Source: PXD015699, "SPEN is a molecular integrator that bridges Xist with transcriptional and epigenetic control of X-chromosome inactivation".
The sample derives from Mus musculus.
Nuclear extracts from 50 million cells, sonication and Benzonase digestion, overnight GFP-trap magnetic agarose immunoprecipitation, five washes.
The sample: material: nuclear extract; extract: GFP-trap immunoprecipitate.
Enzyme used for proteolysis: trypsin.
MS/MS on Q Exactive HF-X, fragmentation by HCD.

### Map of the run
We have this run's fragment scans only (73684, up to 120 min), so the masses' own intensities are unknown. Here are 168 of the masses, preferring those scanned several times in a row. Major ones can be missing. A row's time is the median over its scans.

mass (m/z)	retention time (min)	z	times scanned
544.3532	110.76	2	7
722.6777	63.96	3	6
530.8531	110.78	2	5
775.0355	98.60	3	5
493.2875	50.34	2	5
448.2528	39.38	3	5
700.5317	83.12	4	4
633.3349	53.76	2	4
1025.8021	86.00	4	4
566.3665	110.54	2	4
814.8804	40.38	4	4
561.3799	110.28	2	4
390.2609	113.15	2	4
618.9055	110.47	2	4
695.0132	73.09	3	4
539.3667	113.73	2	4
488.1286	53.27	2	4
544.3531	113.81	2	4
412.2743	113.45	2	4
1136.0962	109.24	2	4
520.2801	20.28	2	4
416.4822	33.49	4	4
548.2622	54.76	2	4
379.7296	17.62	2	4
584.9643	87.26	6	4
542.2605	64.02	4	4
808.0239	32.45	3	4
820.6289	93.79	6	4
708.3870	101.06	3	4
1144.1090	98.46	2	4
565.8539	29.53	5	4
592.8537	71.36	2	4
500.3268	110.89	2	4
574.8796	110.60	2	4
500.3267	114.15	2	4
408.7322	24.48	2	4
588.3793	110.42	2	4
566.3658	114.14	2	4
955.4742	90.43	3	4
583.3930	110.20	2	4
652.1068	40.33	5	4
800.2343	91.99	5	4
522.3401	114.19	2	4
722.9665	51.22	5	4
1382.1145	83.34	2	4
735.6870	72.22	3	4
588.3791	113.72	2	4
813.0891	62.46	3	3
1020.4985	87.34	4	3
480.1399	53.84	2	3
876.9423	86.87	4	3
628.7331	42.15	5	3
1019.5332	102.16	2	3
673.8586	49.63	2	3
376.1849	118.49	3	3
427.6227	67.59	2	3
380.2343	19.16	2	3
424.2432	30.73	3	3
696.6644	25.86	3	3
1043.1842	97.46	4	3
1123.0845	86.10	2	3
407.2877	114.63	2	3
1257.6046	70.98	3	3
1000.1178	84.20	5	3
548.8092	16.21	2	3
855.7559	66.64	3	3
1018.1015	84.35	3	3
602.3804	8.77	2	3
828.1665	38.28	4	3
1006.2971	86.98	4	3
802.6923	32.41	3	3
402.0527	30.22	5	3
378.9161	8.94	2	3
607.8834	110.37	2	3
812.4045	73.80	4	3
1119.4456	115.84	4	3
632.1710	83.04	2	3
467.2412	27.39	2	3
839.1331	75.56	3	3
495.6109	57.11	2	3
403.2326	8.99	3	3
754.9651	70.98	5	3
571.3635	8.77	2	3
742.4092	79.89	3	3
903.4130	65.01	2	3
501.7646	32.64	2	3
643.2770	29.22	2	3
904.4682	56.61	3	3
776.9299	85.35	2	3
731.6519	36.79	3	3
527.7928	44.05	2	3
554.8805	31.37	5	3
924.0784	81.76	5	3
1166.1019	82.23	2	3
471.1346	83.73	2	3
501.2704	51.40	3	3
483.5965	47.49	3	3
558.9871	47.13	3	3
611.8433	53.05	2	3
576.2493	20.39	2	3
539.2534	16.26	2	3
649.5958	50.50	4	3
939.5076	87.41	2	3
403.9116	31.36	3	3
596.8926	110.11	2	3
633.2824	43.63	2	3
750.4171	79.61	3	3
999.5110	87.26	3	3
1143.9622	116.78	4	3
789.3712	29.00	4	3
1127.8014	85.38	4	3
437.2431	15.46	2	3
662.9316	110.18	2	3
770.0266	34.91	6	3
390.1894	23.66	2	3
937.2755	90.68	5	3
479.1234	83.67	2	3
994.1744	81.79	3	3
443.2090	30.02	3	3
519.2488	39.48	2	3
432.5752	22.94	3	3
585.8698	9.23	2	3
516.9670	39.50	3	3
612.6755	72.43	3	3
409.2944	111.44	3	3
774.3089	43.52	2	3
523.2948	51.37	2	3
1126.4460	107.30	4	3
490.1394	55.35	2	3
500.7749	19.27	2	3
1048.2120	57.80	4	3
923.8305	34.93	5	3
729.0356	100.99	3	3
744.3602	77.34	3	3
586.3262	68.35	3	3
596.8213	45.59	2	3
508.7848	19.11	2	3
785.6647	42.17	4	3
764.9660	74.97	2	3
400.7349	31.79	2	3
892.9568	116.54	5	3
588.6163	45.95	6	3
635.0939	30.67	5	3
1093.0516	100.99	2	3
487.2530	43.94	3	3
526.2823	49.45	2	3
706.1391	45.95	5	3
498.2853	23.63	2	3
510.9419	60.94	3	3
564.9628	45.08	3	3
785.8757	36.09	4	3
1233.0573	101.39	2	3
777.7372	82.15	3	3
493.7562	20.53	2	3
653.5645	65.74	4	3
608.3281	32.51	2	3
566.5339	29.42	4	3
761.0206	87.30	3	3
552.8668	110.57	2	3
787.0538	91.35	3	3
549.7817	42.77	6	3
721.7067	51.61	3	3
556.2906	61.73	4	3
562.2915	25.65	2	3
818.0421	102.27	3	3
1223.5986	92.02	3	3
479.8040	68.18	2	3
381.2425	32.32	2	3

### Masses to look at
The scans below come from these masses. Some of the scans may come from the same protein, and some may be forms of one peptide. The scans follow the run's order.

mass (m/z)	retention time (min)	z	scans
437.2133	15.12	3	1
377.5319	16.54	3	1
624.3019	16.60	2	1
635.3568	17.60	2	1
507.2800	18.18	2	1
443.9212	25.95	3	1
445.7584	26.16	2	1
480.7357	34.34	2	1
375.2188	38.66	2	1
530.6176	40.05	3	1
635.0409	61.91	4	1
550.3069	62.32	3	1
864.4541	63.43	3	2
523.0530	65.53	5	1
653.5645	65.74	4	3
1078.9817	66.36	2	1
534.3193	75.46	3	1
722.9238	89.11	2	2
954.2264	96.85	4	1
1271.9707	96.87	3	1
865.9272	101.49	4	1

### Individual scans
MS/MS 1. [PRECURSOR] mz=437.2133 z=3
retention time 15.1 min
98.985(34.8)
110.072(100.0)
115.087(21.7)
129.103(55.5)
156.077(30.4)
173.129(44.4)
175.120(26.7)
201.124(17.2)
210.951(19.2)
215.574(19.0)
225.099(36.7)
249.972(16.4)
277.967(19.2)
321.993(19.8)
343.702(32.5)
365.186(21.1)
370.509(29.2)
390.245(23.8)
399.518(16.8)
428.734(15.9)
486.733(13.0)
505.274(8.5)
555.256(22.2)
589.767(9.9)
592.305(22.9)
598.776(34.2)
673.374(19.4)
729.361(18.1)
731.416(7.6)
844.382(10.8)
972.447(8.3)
Ions assigned: 175.120 y1, 390.245 y3, 505.274 y4, 592.305 y5, 729.361 y6, 365.186 y6^2, 844.382 y7, 972.447 y8, 486.733 y8^2, 555.256 y9^2, 370.509 y9^3, 598.776 y10^2, 399.518 y10^3, 201.124 b2, 589.767 y10-18^2, 173.129 a2, 225.099 SH internal, 110.072 imm(H)
Interpretation: ISHQDHSDKSR (confidence 99%)
From: Citron Rho-interacting kinase (Cit, P49025)

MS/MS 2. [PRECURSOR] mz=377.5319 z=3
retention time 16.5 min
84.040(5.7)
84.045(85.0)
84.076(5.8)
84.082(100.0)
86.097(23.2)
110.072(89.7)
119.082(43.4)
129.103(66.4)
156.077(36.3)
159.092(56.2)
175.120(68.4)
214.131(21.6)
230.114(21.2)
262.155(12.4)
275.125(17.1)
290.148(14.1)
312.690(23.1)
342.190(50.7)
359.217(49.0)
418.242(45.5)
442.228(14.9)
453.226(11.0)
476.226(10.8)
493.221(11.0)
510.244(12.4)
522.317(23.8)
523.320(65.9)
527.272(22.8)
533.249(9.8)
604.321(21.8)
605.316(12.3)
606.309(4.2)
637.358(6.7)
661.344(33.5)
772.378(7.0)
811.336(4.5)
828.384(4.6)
Ions assigned: 418.242 y3, 604.321 y4, 661.344 y5, 214.131 b2, 342.190 b3, 527.272 b5, 828.384 b7, 129.103 y1-18, 772.378 y6-17, 453.226 b4-17, 510.244 b5-17, 84.045 imm(Q-17), 84.082 imm(K-17), 159.092 imm(W)
Interpretation: RGQQGWDRK (confidence 99%)
From: Citron Rho-interacting kinase (Cit, P49025)

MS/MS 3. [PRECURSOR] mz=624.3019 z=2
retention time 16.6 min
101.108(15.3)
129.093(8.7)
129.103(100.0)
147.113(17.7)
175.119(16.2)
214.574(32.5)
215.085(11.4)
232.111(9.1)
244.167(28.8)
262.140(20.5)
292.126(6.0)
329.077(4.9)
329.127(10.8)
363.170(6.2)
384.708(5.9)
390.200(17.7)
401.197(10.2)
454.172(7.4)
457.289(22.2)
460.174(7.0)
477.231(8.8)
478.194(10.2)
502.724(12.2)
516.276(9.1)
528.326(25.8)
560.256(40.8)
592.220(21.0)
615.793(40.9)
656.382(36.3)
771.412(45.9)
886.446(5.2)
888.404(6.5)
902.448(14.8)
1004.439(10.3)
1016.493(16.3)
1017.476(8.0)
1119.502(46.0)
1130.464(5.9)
Ions assigned: 147.113 y1, 244.167 y2, 457.289 y4, 528.326 y5, 656.382 y6, 771.412 y7, 902.448 y8, 1016.493 y9, 1119.502 y10, 560.256 y10^2, 232.111 b2, 592.220 b5, 1004.439 b9, 502.724 b9^2, 129.103 y1-18, 215.085 b2-17, 329.127 b3-17, 460.174 b4-17, 101.108 a1, 615.793 parent-17^2
Interpretation: KCNMDQAGRPK (confidence 99%)
From: DNA replication licensing factor MCM5 (Mcm5, P49718)

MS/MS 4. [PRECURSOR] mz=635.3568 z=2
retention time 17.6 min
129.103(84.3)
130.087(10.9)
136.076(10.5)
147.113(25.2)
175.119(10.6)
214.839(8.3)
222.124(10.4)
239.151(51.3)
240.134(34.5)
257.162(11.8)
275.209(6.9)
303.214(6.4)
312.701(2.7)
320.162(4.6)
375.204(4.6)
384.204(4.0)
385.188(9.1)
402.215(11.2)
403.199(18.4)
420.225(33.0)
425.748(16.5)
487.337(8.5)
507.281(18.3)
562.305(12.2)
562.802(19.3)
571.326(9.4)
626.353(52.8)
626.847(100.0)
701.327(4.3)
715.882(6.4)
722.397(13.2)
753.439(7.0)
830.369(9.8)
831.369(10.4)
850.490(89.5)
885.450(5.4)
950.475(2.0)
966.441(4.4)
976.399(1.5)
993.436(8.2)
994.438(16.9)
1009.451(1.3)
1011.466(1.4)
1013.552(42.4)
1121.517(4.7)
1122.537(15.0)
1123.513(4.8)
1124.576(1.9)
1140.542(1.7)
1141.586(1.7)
Ions assigned: 147.113 y1, 303.214 y2, 487.337 y4, 312.701 y5^2, 753.439 y6, 850.490 y7, 425.748 y7^2, 1013.552 y8, 507.281 y8^2, 571.326 y9^2, 257.162 b2, 420.225 b3, 562.305 b9^2, 129.103 y1-18, 130.087 y1-17, 239.151 b2-18, 240.134 b2-17, 402.215 b3-18, 403.199 b3-17, 950.475 b8-17, 626.353 parent-18^2, 626.847 parent-17^2, 136.076 imm(Y)
Interpretation: QKYPEHAIRK (confidence 99%)
From: DNA replication licensing factor MCM5 (Mcm5, P49718)

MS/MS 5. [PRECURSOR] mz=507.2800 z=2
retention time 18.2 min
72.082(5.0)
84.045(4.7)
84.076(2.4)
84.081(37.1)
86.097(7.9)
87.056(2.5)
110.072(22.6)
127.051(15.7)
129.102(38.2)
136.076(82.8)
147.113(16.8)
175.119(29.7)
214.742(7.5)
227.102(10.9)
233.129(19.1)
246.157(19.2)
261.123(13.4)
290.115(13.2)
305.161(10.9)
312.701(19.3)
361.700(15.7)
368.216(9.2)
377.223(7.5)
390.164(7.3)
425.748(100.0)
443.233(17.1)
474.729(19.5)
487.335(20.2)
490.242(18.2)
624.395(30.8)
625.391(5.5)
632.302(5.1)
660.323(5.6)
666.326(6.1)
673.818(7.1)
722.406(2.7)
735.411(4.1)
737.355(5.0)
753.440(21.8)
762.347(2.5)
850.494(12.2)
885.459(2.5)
Relative to scan 4, the neutral mass is about 256.15 Da lighter. Shared peaks include that scan's y1, y4, y5^2, y6, y7 and y7^2.
Ions assigned: 147.113 y1, 487.335 y4, 624.395 y5, 312.701 y5^2, 753.440 y6, 377.223 y6^2, 850.494 y7, 425.748 y7^2, 261.123 b2, 390.164 b3, 129.102 y1-18, 368.216 y6-18^2, 233.129 a2, 227.102 PE internal, 84.045 imm(E-18), 84.081 imm(K-17), 86.097 imm(L/I), 110.072 imm(H), 136.076 imm(Y)
Interpretation: YPEHAIRK (confidence 99%)
From: DNA replication licensing factor MCM5 (Mcm5, P49718)

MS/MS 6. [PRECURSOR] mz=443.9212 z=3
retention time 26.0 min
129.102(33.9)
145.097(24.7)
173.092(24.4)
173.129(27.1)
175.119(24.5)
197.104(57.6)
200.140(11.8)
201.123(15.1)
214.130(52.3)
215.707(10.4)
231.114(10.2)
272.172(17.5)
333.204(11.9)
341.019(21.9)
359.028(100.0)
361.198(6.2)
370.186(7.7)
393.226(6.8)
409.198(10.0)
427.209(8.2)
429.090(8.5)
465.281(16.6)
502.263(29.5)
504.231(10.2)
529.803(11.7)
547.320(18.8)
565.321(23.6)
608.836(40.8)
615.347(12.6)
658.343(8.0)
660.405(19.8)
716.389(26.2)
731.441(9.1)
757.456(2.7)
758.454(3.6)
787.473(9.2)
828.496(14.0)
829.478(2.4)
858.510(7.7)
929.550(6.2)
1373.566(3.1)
Ions assigned: 175.119 y1, 787.473 y6, 858.510 y7, 929.550 y8, 465.281 y8^2, 529.803 y9^2, 565.321 y10^2, 608.836 y11^2, 201.123 b2, 173.129 a2
Interpretation: LSAEAAEKLKNR (confidence 99%)
From: DNA replication licensing factor MCM5 (Mcm5, P49718)

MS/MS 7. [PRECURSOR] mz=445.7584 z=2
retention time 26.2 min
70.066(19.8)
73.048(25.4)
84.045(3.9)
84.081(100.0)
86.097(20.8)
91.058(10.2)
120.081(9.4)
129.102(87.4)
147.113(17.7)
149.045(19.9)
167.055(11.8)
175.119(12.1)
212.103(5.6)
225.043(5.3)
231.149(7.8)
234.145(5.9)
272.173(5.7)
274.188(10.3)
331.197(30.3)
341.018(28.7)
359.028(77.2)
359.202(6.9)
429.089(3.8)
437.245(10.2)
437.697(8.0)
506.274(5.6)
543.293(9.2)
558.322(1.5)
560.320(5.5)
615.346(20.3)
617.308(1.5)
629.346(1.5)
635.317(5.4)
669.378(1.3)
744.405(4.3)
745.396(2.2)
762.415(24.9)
Ions assigned: 147.113 y1, 234.145 y2, 331.197 y3, 558.322 y5, 615.346 y6, 762.415 y7, 560.320 b5, 744.405 b7, 129.102 y1-18, 543.293 b5-17, 437.245 parent-17^2, 70.066 imm(P), 84.081 imm(K-17), 86.097 imm(L/I), 120.081 imm(F)
Interpretation: KFGLNPSK (confidence 99%)
From: DNA replication licensing factor MCM5 (Mcm5, P49718)

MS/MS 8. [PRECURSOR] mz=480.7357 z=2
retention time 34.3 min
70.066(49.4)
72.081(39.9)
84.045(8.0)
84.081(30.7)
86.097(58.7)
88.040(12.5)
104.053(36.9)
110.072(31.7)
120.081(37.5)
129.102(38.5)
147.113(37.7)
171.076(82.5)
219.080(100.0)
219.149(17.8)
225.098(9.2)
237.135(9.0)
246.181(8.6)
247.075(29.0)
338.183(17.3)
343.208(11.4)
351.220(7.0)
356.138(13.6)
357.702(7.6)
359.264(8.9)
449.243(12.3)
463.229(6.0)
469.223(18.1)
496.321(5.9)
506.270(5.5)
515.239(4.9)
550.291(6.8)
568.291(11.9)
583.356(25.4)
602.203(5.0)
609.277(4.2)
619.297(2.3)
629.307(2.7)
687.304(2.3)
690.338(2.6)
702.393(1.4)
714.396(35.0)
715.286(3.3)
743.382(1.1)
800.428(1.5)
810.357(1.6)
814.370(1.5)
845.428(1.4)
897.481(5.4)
Ions assigned: 147.113 y1, 246.181 y2, 359.264 y3, 496.321 y4, 583.356 y5, 714.396 y6, 357.702 y6^2, 845.428 y7, 247.075 b2, 602.203 b5, 715.286 b6, 129.102 y1-18, 88.040 a1, 219.080 a2, 225.098 SH internal, 338.183 SHL internal, 356.138 MSH internal, 469.223 MSHL internal, 72.081 imm(V), 84.081 imm(K-17), 86.097 imm(L/I), 104.053 imm(M), 110.072 imm(H)
Interpretation: DMMSHLVK (confidence 99%)
From: DNA replication licensing factor MCM5 (Mcm5, P49718)

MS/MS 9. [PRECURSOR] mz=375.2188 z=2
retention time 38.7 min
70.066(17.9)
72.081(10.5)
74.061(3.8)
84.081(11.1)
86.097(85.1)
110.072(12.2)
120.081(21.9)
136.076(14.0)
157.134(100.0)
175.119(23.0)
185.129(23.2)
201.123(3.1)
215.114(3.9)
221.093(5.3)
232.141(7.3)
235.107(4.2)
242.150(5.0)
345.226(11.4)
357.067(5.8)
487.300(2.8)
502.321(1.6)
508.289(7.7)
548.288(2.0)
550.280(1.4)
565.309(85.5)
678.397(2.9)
Ions assigned: 175.119 y1, 232.141 y2, 345.226 y3, 508.289 y4, 565.309 y5, 678.397 y6, 185.129 b2, 242.150 b3, 215.114 y2-17, 548.288 y5-17, 157.134 a2, 221.093 GY internal, 86.097 imm(L/I), 136.076 imm(Y)
Interpretation: ALGYLGR (confidence 99%)
From: Citron Rho-interacting kinase (Cit, P49025)

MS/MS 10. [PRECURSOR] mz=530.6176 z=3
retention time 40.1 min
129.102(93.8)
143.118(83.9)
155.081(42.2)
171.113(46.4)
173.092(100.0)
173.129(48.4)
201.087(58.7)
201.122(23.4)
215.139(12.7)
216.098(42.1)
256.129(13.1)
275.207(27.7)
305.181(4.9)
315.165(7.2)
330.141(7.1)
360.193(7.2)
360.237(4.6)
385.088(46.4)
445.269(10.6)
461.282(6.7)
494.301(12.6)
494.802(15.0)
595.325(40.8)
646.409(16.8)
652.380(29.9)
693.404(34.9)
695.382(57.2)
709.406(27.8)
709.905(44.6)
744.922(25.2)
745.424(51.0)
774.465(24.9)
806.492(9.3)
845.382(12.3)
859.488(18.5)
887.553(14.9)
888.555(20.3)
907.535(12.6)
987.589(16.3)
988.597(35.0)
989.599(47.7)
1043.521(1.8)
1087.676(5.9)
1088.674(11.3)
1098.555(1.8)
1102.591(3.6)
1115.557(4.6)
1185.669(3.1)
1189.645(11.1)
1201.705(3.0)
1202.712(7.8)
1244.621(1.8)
Ions assigned: 275.207 y2, 859.488 y7, 987.589 y8, 494.301 y8^2, 1189.645 y10, 595.325 y10^2, 695.382 y12^2, 201.087 b2, 129.102 y1-18, 173.092 a2, 494.802 y8^2 iso1
Interpretation: AESLSDKLNDLEKK (confidence 90%)
From: Citron Rho-interacting kinase (Cit, P49025)

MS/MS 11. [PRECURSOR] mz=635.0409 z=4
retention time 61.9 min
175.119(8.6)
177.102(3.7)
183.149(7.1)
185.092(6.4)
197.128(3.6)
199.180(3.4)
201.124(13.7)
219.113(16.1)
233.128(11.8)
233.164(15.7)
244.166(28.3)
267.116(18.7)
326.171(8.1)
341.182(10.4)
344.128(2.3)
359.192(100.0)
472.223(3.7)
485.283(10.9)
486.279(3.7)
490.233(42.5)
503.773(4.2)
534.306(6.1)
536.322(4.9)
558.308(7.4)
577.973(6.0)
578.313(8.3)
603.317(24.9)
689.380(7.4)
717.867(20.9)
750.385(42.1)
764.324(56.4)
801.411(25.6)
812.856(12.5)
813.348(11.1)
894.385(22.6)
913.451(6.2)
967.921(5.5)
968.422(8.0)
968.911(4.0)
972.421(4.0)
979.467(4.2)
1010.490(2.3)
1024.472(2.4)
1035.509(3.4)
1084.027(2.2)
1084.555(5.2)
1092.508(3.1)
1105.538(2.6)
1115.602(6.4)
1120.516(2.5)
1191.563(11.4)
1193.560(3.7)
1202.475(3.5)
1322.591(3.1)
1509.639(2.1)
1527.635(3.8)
Ions assigned: 359.192 y3, 490.233 y4, 603.317 y5, 750.385 y6, 913.451 y7, 1202.475 b11, 1527.635 b14, 764.324 b14^2, 812.856 b15^2, 894.385 b16^2, 967.921 b17^2, 1024.472 b18^2, 341.182 y3-18, 472.223 y4-18, 1509.639 b14-18, 326.171 PLD internal, 344.128 MPD internal, 968.422 b17^2 iso1
Interpretation: CNM[Oxidation]D[Dehydrated]QAGRPKCPLDPYFIMPDK (confidence 20%); alternatively CNM[Oxidation]DQAGRPKCPLD[Dehydrated]PYFIMPDK (confidence 15%)
From: DNA replication licensing factor MCM5 (Mcm5, P49718), if the peptide is right

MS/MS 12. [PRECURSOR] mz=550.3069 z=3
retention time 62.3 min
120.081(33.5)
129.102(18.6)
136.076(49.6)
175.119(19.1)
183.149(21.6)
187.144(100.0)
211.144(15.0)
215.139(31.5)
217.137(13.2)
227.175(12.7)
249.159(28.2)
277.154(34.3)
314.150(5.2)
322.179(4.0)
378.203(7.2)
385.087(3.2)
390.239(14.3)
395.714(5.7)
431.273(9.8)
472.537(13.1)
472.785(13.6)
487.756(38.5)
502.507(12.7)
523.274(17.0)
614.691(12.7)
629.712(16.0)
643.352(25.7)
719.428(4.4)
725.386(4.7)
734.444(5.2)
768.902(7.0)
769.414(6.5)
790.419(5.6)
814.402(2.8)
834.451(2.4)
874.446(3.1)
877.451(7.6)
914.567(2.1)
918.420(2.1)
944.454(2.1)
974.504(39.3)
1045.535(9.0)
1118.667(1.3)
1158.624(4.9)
Ions assigned: 175.119 y1, 431.273 y3, 643.352 y5, 322.179 y5^2, 790.419 y6, 395.714 y6^2, 877.451 y7, 974.504 y8, 487.756 y8^2, 1045.535 y9, 523.274 y9^2, 1158.624 y10, 215.139 b2, 378.203 b3, 187.144 a2, 227.175 LL internal, 249.159 LY-28 internal, 277.154 LY internal, 390.239 LYL internal, 120.081 imm(F), 136.076 imm(Y)
Interpretation: TLYLLAPSFPDKQR (confidence 99%)
From: Citron Rho-interacting kinase (Cit, P49025)

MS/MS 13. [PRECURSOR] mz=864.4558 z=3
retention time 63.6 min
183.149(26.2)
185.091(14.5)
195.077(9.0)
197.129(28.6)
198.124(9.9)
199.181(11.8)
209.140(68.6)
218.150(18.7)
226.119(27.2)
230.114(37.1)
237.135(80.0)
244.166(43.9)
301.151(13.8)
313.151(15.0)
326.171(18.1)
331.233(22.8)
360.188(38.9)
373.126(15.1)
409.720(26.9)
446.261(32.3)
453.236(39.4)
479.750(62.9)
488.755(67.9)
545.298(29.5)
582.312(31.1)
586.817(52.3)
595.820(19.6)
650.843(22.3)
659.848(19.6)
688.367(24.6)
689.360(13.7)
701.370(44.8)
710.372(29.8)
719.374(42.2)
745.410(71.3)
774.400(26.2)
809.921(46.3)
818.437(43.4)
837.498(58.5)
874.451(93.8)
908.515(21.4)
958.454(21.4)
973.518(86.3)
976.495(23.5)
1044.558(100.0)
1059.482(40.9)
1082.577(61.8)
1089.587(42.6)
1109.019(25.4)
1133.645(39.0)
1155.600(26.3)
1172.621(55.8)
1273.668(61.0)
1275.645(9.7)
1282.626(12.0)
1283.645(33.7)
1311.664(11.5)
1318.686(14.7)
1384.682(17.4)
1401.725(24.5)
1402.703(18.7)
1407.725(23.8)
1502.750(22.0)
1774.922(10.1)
Ions assigned: 218.150 y2, 331.233 y3, 446.261 y4, 745.410 y7, 874.451 y8, 973.518 y9, 1044.558 y10, 1172.621 y11, 586.817 y11^2, 1273.668 y12, 1401.725 y13, 701.370 y13^2, 1502.750 y14, 237.135 b2, 582.312 b5, 719.374 b6, 360.188 b6^2, 818.437 b7, 409.720 b7^2, 453.236 b8^2, 976.495 b9, 488.755 b9^2, 1089.587 b10, 545.298 b10^2, 595.820 b11^2, 1318.686 b12, 659.848 b12^2, 710.372 b13^2, 774.400 b14^2, 809.921 b15^2, 1155.600 y11-17, 1384.682 y13-17, 479.750 b9-18^2, 650.843 b12-18^2, 1402.703 b13-17, 209.140 a2, 230.114 TQ internal, 301.151 TQA internal
Interpretation: HVMTLHVSALTQTQAVEGEIDLAK (confidence 99%)
From: DNA replication licensing factor MCM5 (Mcm5, P49718)

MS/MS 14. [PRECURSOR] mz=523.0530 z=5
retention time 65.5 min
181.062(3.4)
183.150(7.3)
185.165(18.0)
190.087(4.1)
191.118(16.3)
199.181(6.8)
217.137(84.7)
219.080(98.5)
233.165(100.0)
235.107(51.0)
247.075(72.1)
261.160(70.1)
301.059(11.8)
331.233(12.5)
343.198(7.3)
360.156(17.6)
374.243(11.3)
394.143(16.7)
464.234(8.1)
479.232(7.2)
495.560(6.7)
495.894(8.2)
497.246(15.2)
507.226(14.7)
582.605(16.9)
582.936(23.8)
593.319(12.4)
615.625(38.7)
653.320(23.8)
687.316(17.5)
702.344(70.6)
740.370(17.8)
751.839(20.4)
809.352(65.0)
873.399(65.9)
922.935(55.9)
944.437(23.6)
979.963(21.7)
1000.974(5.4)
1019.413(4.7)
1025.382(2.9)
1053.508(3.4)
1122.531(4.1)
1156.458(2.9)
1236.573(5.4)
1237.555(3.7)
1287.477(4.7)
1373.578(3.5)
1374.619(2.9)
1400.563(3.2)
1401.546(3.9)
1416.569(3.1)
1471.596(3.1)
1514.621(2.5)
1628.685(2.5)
Ions assigned: 331.233 y3, 593.319 y5, 497.246 y8^2, 1122.531 y9, 1236.573 y10, 687.316 y11^2, 751.839 y12^2, 809.352 y13^2, 873.399 y14^2, 582.605 y14^3, 922.935 y15^2, 615.625 y15^3, 653.320 y16^3, 702.344 y17^3, 394.143 b3, 507.226 b4, 235.107 a2, 479.232 a4, 219.080 DM-28 internal, 233.165 IF-28 internal, 247.075 DM internal, 261.160 IF internal, 343.198 VKD internal, 360.156 DMI internal, 374.243 IFI internal, 582.936 y14^3 iso1
Interpretation: FDMIFIVKDEHNEERDMMLAK (confidence 99%)
From: DNA replication licensing factor MCM5 (Mcm5, P49718)

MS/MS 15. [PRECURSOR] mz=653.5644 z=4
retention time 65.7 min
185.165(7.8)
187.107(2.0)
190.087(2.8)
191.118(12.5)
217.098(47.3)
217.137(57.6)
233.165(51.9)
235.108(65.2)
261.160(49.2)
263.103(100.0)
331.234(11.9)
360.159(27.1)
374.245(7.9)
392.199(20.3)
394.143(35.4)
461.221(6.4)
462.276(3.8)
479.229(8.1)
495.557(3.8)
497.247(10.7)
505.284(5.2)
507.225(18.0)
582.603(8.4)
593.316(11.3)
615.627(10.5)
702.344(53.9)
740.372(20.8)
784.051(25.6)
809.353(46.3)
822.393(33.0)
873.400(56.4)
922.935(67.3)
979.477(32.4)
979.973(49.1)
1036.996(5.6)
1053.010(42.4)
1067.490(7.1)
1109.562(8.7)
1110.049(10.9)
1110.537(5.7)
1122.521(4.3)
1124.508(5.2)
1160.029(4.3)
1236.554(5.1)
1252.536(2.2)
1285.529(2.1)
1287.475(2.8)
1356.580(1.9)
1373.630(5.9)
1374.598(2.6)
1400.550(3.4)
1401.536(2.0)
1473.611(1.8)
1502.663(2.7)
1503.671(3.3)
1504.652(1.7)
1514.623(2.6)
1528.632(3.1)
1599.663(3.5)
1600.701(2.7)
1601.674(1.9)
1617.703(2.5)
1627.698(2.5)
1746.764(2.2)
Same neutral mass as scan 14, in a different charge state and at about the same time. Recurring here: scan 14's y8^2, y9, y13^2, y14^2, y14^3, y15^2, y15^3 and y17^3.
Ions assigned: 331.234 y3, 462.276 y4, 593.316 y5, 497.247 y8^2, 1122.521 y9, 1373.630 y11, 1502.663 y12, 1617.703 y13, 809.353 y13^2, 873.400 y14^2, 582.603 y14^3, 922.935 y15^2, 615.627 y15^3, 979.477 y16^2, 1053.010 y17^2, 702.344 y17^3, 263.103 b2, 394.143 b3, 507.225 b4, 1109.562 b9, 235.108 a2, 479.229 a4, 233.165 IF-28 internal, 261.160 IF internal, 360.159 DMI internal, 374.245 IFI internal, 392.199 MIF internal, 505.284 MIFI internal, 979.973 y16^2 iso1, 1503.671 y12 iso1
Interpretation: FDMIFIVKDEHNEERDMMLAK (confidence 99%)
From: DNA replication licensing factor MCM5 (Mcm5, P49718)

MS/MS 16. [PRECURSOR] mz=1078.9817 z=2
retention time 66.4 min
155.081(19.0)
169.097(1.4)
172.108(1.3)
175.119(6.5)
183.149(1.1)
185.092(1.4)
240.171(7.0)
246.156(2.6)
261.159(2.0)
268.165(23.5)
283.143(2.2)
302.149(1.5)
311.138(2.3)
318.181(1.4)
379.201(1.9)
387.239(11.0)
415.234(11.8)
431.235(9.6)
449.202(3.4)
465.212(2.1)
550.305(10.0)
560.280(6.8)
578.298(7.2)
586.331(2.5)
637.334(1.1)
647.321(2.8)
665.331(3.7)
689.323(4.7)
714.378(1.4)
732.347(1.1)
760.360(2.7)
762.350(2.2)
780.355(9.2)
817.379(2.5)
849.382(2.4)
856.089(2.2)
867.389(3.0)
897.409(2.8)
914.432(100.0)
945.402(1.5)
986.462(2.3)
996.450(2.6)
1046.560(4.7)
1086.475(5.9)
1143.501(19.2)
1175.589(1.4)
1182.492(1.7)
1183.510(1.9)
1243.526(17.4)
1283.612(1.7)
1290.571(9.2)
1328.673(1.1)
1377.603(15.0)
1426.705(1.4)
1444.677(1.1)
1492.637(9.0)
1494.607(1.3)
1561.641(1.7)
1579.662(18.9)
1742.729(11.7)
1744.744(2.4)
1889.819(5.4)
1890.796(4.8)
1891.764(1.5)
Ions assigned: 175.119 y1, 246.156 y2, 431.235 y4, 560.280 y5, 689.323 y6, 760.360 y7, 817.379 y8, 914.432 y9, 1086.475 y11, 1143.501 y12, 1290.571 y13, 1377.603 y14, 1492.637 y15, 1579.662 y16, 1742.729 y17, 945.402 y18^2, 155.081 b2, 268.165 b3, 415.234 b4, 578.298 b5, 665.331 b6, 780.355 b7, 867.389 b8, 1243.526 b12, 897.409 y9-17, 1561.641 y16-18, 647.321 b6-18, 762.350 b7-18, 849.382 b8-18, 996.450 b9-18, 240.171 a3, 387.239 a4, 550.305 a5, 637.334 a6, 261.159 IF internal, 283.143 FY-28 internal, 311.138 FY internal, 318.181 GIF internal
Interpretation: PGIFYSDSFGGDPGAEEGQAR (confidence 99%)
From: DNA replication licensing factor MCM5 (Mcm5, P49718)

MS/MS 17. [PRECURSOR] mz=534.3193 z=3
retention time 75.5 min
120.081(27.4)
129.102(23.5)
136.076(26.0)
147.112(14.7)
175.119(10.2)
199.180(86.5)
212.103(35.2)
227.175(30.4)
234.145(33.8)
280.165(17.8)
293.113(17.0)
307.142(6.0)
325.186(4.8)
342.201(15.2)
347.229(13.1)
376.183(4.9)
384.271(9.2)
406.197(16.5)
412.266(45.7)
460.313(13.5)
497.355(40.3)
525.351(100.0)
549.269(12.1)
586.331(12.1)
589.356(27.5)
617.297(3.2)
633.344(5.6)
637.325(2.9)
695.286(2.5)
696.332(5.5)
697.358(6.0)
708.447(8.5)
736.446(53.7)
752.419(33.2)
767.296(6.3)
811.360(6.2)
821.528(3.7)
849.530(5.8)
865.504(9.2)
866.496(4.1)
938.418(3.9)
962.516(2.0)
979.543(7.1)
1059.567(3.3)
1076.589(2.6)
Ions assigned: 147.112 y1, 234.145 y2, 347.229 y3, 460.313 y4, 589.356 y5, 752.419 y6, 865.504 y7, 979.543 y8, 1076.589 y9, 412.266 b4, 525.351 b5, 736.446 b7, 849.530 b8, 129.102 y1-18, 962.516 y8-17, 1059.567 y9-17, 384.271 a4, 497.355 a5, 708.447 a7, 199.180 LI-28 internal, 212.103 PN internal, 227.175 LI internal, 293.113 YE internal, 325.186 LPN internal, 406.197 IYE internal, 617.297 PNIYE internal, 136.076 imm(Y)
Interpretation: RLAALPNIYELISK (confidence 99%)
From: DNA replication licensing factor MCM5 (Mcm5, P49718)

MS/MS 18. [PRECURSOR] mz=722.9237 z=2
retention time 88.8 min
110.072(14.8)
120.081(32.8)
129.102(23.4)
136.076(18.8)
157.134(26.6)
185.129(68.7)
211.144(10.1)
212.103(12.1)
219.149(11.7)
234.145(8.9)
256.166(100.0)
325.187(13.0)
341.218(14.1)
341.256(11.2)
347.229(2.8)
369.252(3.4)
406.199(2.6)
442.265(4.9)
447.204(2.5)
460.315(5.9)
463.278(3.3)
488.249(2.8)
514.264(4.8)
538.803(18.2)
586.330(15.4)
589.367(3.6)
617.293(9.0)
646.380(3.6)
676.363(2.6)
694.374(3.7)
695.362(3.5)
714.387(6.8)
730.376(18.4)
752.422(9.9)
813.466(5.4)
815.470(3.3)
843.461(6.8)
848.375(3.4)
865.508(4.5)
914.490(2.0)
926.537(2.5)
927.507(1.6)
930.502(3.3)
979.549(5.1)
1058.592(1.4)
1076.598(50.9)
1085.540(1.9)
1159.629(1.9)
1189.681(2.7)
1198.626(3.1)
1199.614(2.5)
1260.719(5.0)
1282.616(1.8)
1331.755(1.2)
Compared with scan 17, the neutral mass is about 156.10 Da lighter. Shared peaks include that scan's y2, y3, y4, y6, y7, y8 and y9. Shifted by that mass: scan 17's b4 to 256.166 (b3 here), b5 to 369.252 (b4 here).
Ions assigned: 234.145 y2, 347.229 y3, 460.315 y4, 752.422 y6, 865.508 y7, 979.549 y8, 1076.598 y9, 538.803 y9^2, 1189.681 y10, 1260.719 y11, 1331.755 y12, 185.129 b2, 256.166 b3, 369.252 b4, 129.102 y1-18, 1058.592 y9-18, 157.134 a2, 341.256 a4, 211.144 LP internal, 212.103 PN internal, 325.187 LPN internal, 406.199 IYE internal, 488.249 PNIY internal, 617.293 PNIYE internal, 730.376 PNIYEL internal, 136.076 imm(Y)
Interpretation: LAALPNIYELISK (confidence 99%)
From: DNA replication licensing factor MCM5 (Mcm5, P49718)

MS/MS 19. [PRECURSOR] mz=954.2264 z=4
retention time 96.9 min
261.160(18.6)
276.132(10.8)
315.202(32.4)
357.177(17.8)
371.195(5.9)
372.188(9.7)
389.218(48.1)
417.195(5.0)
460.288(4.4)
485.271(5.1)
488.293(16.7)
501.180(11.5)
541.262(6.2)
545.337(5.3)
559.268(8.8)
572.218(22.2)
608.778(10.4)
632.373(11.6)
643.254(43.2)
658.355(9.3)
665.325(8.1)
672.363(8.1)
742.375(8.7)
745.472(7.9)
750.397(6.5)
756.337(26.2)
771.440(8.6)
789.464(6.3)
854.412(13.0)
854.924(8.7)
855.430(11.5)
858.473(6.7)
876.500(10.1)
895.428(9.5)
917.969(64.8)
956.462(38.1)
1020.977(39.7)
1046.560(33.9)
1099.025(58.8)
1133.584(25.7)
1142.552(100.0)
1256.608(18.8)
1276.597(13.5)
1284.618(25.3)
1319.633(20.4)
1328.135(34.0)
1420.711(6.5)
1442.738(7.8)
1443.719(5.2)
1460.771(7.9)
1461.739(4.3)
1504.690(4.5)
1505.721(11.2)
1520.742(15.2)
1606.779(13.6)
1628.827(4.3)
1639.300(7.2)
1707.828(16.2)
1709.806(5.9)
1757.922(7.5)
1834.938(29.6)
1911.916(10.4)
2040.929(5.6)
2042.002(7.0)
Ions assigned: 545.337 y4, 632.373 y5, 876.500 y7, 1133.584 y9, 1505.721 y12, 1606.779 y13, 1707.828 y14, 854.412 y14^2, 1911.916 y16, 956.462 y16^2, 2040.929 y17, 1020.977 y17^2, 1099.025 y19^2, 1142.552 y20^2, 1284.618 y23^2, 1328.135 y24^2, 261.160 b2, 389.218 b3, 488.293 b4, 789.464 b7, 1046.560 b10, 858.473 y7-18, 1319.633 y24-17^2, 1504.690 y28-17^2, 372.188 b3-17, 658.355 b6-18, 771.440 b7-18, 371.195 LDAA internal
Interpretation: LFQVSTLDAALSGNLSGVEGFTTQEDQEMLSRIEK (confidence 99%)
From: DNA replication licensing factor MCM5 (Mcm5, P49718)

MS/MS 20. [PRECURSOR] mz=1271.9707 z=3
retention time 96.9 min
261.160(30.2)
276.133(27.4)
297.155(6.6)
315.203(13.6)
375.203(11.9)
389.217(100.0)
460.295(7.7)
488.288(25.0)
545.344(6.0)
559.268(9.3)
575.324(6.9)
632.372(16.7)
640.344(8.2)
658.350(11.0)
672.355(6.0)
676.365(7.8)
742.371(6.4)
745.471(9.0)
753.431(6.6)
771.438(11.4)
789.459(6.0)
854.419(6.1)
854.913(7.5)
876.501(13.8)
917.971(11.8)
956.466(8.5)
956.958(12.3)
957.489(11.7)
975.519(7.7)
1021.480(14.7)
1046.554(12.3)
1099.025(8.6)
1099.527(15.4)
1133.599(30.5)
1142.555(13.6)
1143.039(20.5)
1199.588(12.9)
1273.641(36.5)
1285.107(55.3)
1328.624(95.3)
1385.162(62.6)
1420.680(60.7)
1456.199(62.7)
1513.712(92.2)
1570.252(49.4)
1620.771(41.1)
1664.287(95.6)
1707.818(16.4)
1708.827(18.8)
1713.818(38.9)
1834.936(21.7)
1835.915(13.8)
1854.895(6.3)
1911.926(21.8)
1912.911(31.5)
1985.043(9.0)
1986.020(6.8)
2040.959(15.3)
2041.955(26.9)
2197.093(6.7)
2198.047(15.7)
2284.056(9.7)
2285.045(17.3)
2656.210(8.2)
The same neutral mass as scan 19, in a different charge state and at about the same time. Recurring here: that scan's y9, y14, y14^2, y16, y16^2, y17, y19^2 and y20^2.
Ions assigned: 545.344 y4, 632.372 y5, 745.471 y6, 876.501 y7, 1133.599 y9, 1707.818 y14, 854.419 y14^2, 1854.895 y15, 1911.926 y16, 956.466 y16^2, 2040.959 y17, 1099.025 y19^2, 2284.056 y20, 1142.555 y20^2, 261.160 b2, 389.217 b3, 488.288 b4, 575.324 b5, 676.365 b6, 789.459 b7, 975.519 b9, 1046.554 b10, 658.350 b6-18, 771.438 b7-18, 957.489 b9-18, 460.295 a4, 375.203 FQV internal, 1099.527 y19^2 iso1, 1708.827 y14 iso1, 2041.955 y17 iso1, 2285.045 y20 iso1
Interpretation: LFQVSTLDAALSGNLSGVEGFTTQEDQEMLSRIEK (confidence 99%)
From: DNA replication licensing factor MCM5 (Mcm5, P49718)

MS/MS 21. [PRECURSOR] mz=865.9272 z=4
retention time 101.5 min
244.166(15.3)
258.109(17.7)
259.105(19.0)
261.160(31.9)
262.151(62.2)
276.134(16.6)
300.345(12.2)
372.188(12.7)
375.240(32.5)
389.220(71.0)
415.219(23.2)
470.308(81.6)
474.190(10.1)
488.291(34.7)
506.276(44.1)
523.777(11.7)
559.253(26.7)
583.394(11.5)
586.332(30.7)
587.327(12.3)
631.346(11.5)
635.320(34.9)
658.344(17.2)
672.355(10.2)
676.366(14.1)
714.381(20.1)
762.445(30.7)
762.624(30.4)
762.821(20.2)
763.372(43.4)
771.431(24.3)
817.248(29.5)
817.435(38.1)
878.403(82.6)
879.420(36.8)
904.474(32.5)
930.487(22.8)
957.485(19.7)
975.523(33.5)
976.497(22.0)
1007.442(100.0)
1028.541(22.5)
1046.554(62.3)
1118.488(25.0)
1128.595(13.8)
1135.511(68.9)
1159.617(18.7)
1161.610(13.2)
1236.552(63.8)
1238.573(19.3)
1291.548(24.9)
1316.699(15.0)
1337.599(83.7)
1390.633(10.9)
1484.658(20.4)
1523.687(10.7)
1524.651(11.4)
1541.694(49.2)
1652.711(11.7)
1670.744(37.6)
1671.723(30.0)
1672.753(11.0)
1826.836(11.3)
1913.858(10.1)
Ions assigned: 262.151 y2, 375.240 y3, 261.160 b2, 389.220 b3, 488.291 b4, 676.366 b6, 904.474 b8, 975.523 b9, 1046.554 b10, 1159.617 b11, 372.188 b3-17, 658.344 b6-18, 771.431 b7-18, 957.485 b9-18, 1028.541 b10-18, 258.109 DAA internal, 259.105 SGN internal
Interpretation: LFQVSTLDAALSGNLSGVEGFTTQEDQEM[Oxidation]LSR with an M+1 precursor (confidence 85%)
From: DNA replication licensing factor MCM5 (Mcm5, P49718)

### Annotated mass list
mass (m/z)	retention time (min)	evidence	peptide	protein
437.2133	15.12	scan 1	ISHQDHSDKSR	Cit
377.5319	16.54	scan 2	RGQQGWDRK	Cit
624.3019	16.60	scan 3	KCNMDQAGRPK	Mcm5
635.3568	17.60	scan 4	QKYPEHAIRK	Mcm5
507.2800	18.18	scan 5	YPEHAIRK	Mcm5
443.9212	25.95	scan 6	LSAEAAEKLKNR	Mcm5
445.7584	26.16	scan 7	KFGLNPSK	Mcm5
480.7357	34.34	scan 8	DMMSHLVK	Mcm5
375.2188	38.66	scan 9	ALGYLGR	Cit
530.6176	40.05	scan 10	AESLSDKLNDLEKK	Cit
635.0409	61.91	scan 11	CNM[Oxidation]D[Dehydrated]QAGRPKCPLDPYFIMPDK (only a guess)	Mcm5, if the peptide is right
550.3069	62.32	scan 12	TLYLLAPSFPDKQR	Cit
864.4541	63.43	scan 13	HVMTLHVSALTQTQAVEGEIDLAK	Mcm5
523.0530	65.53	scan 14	FDMIFIVKDEHNEERDMMLAK	Mcm5
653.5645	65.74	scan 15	FDMIFIVKDEHNEERDMMLAK	Mcm5
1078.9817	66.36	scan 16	PGIFYSDSFGGDPGAEEGQAR	Mcm5
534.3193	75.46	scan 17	RLAALPNIYELISK	Mcm5
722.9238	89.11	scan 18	LAALPNIYELISK	Mcm5
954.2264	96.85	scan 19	LFQVSTLDAALSGNLSGVEGFTTQEDQEMLSRIEK	Mcm5
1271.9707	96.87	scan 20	LFQVSTLDAALSGNLSGVEGFTTQEDQEMLSRIEK	Mcm5
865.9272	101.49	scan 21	LFQVSTLDAALSGNLSGVEGFTTQEDQEM[Oxidation]LSR with an M+1 precursor	Mcm5

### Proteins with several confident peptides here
- Scans 1, 2, 9, 10 and 12: 5 peptides of Citron Rho-interacting kinase (Cit, P49025). These scans cover residues 423-429, 881-891, 1155-1168, 1484-1492 and 1566-1579 of its 2055 residues.
- Scans 3, 4, 5, 6, 7, 8, 13, 14, 15, 16, 17, 18, 19, 20 and 21: 13 peptides of DNA replication licensing factor MCM5 (Mcm5, P49718). These scans cover residues 7-27, 143-150, 196-206, 273-280, 324-337, 514-558, 574-585, 643-677 and 701-710 of its 734 residues. Scan 11 may belong here too.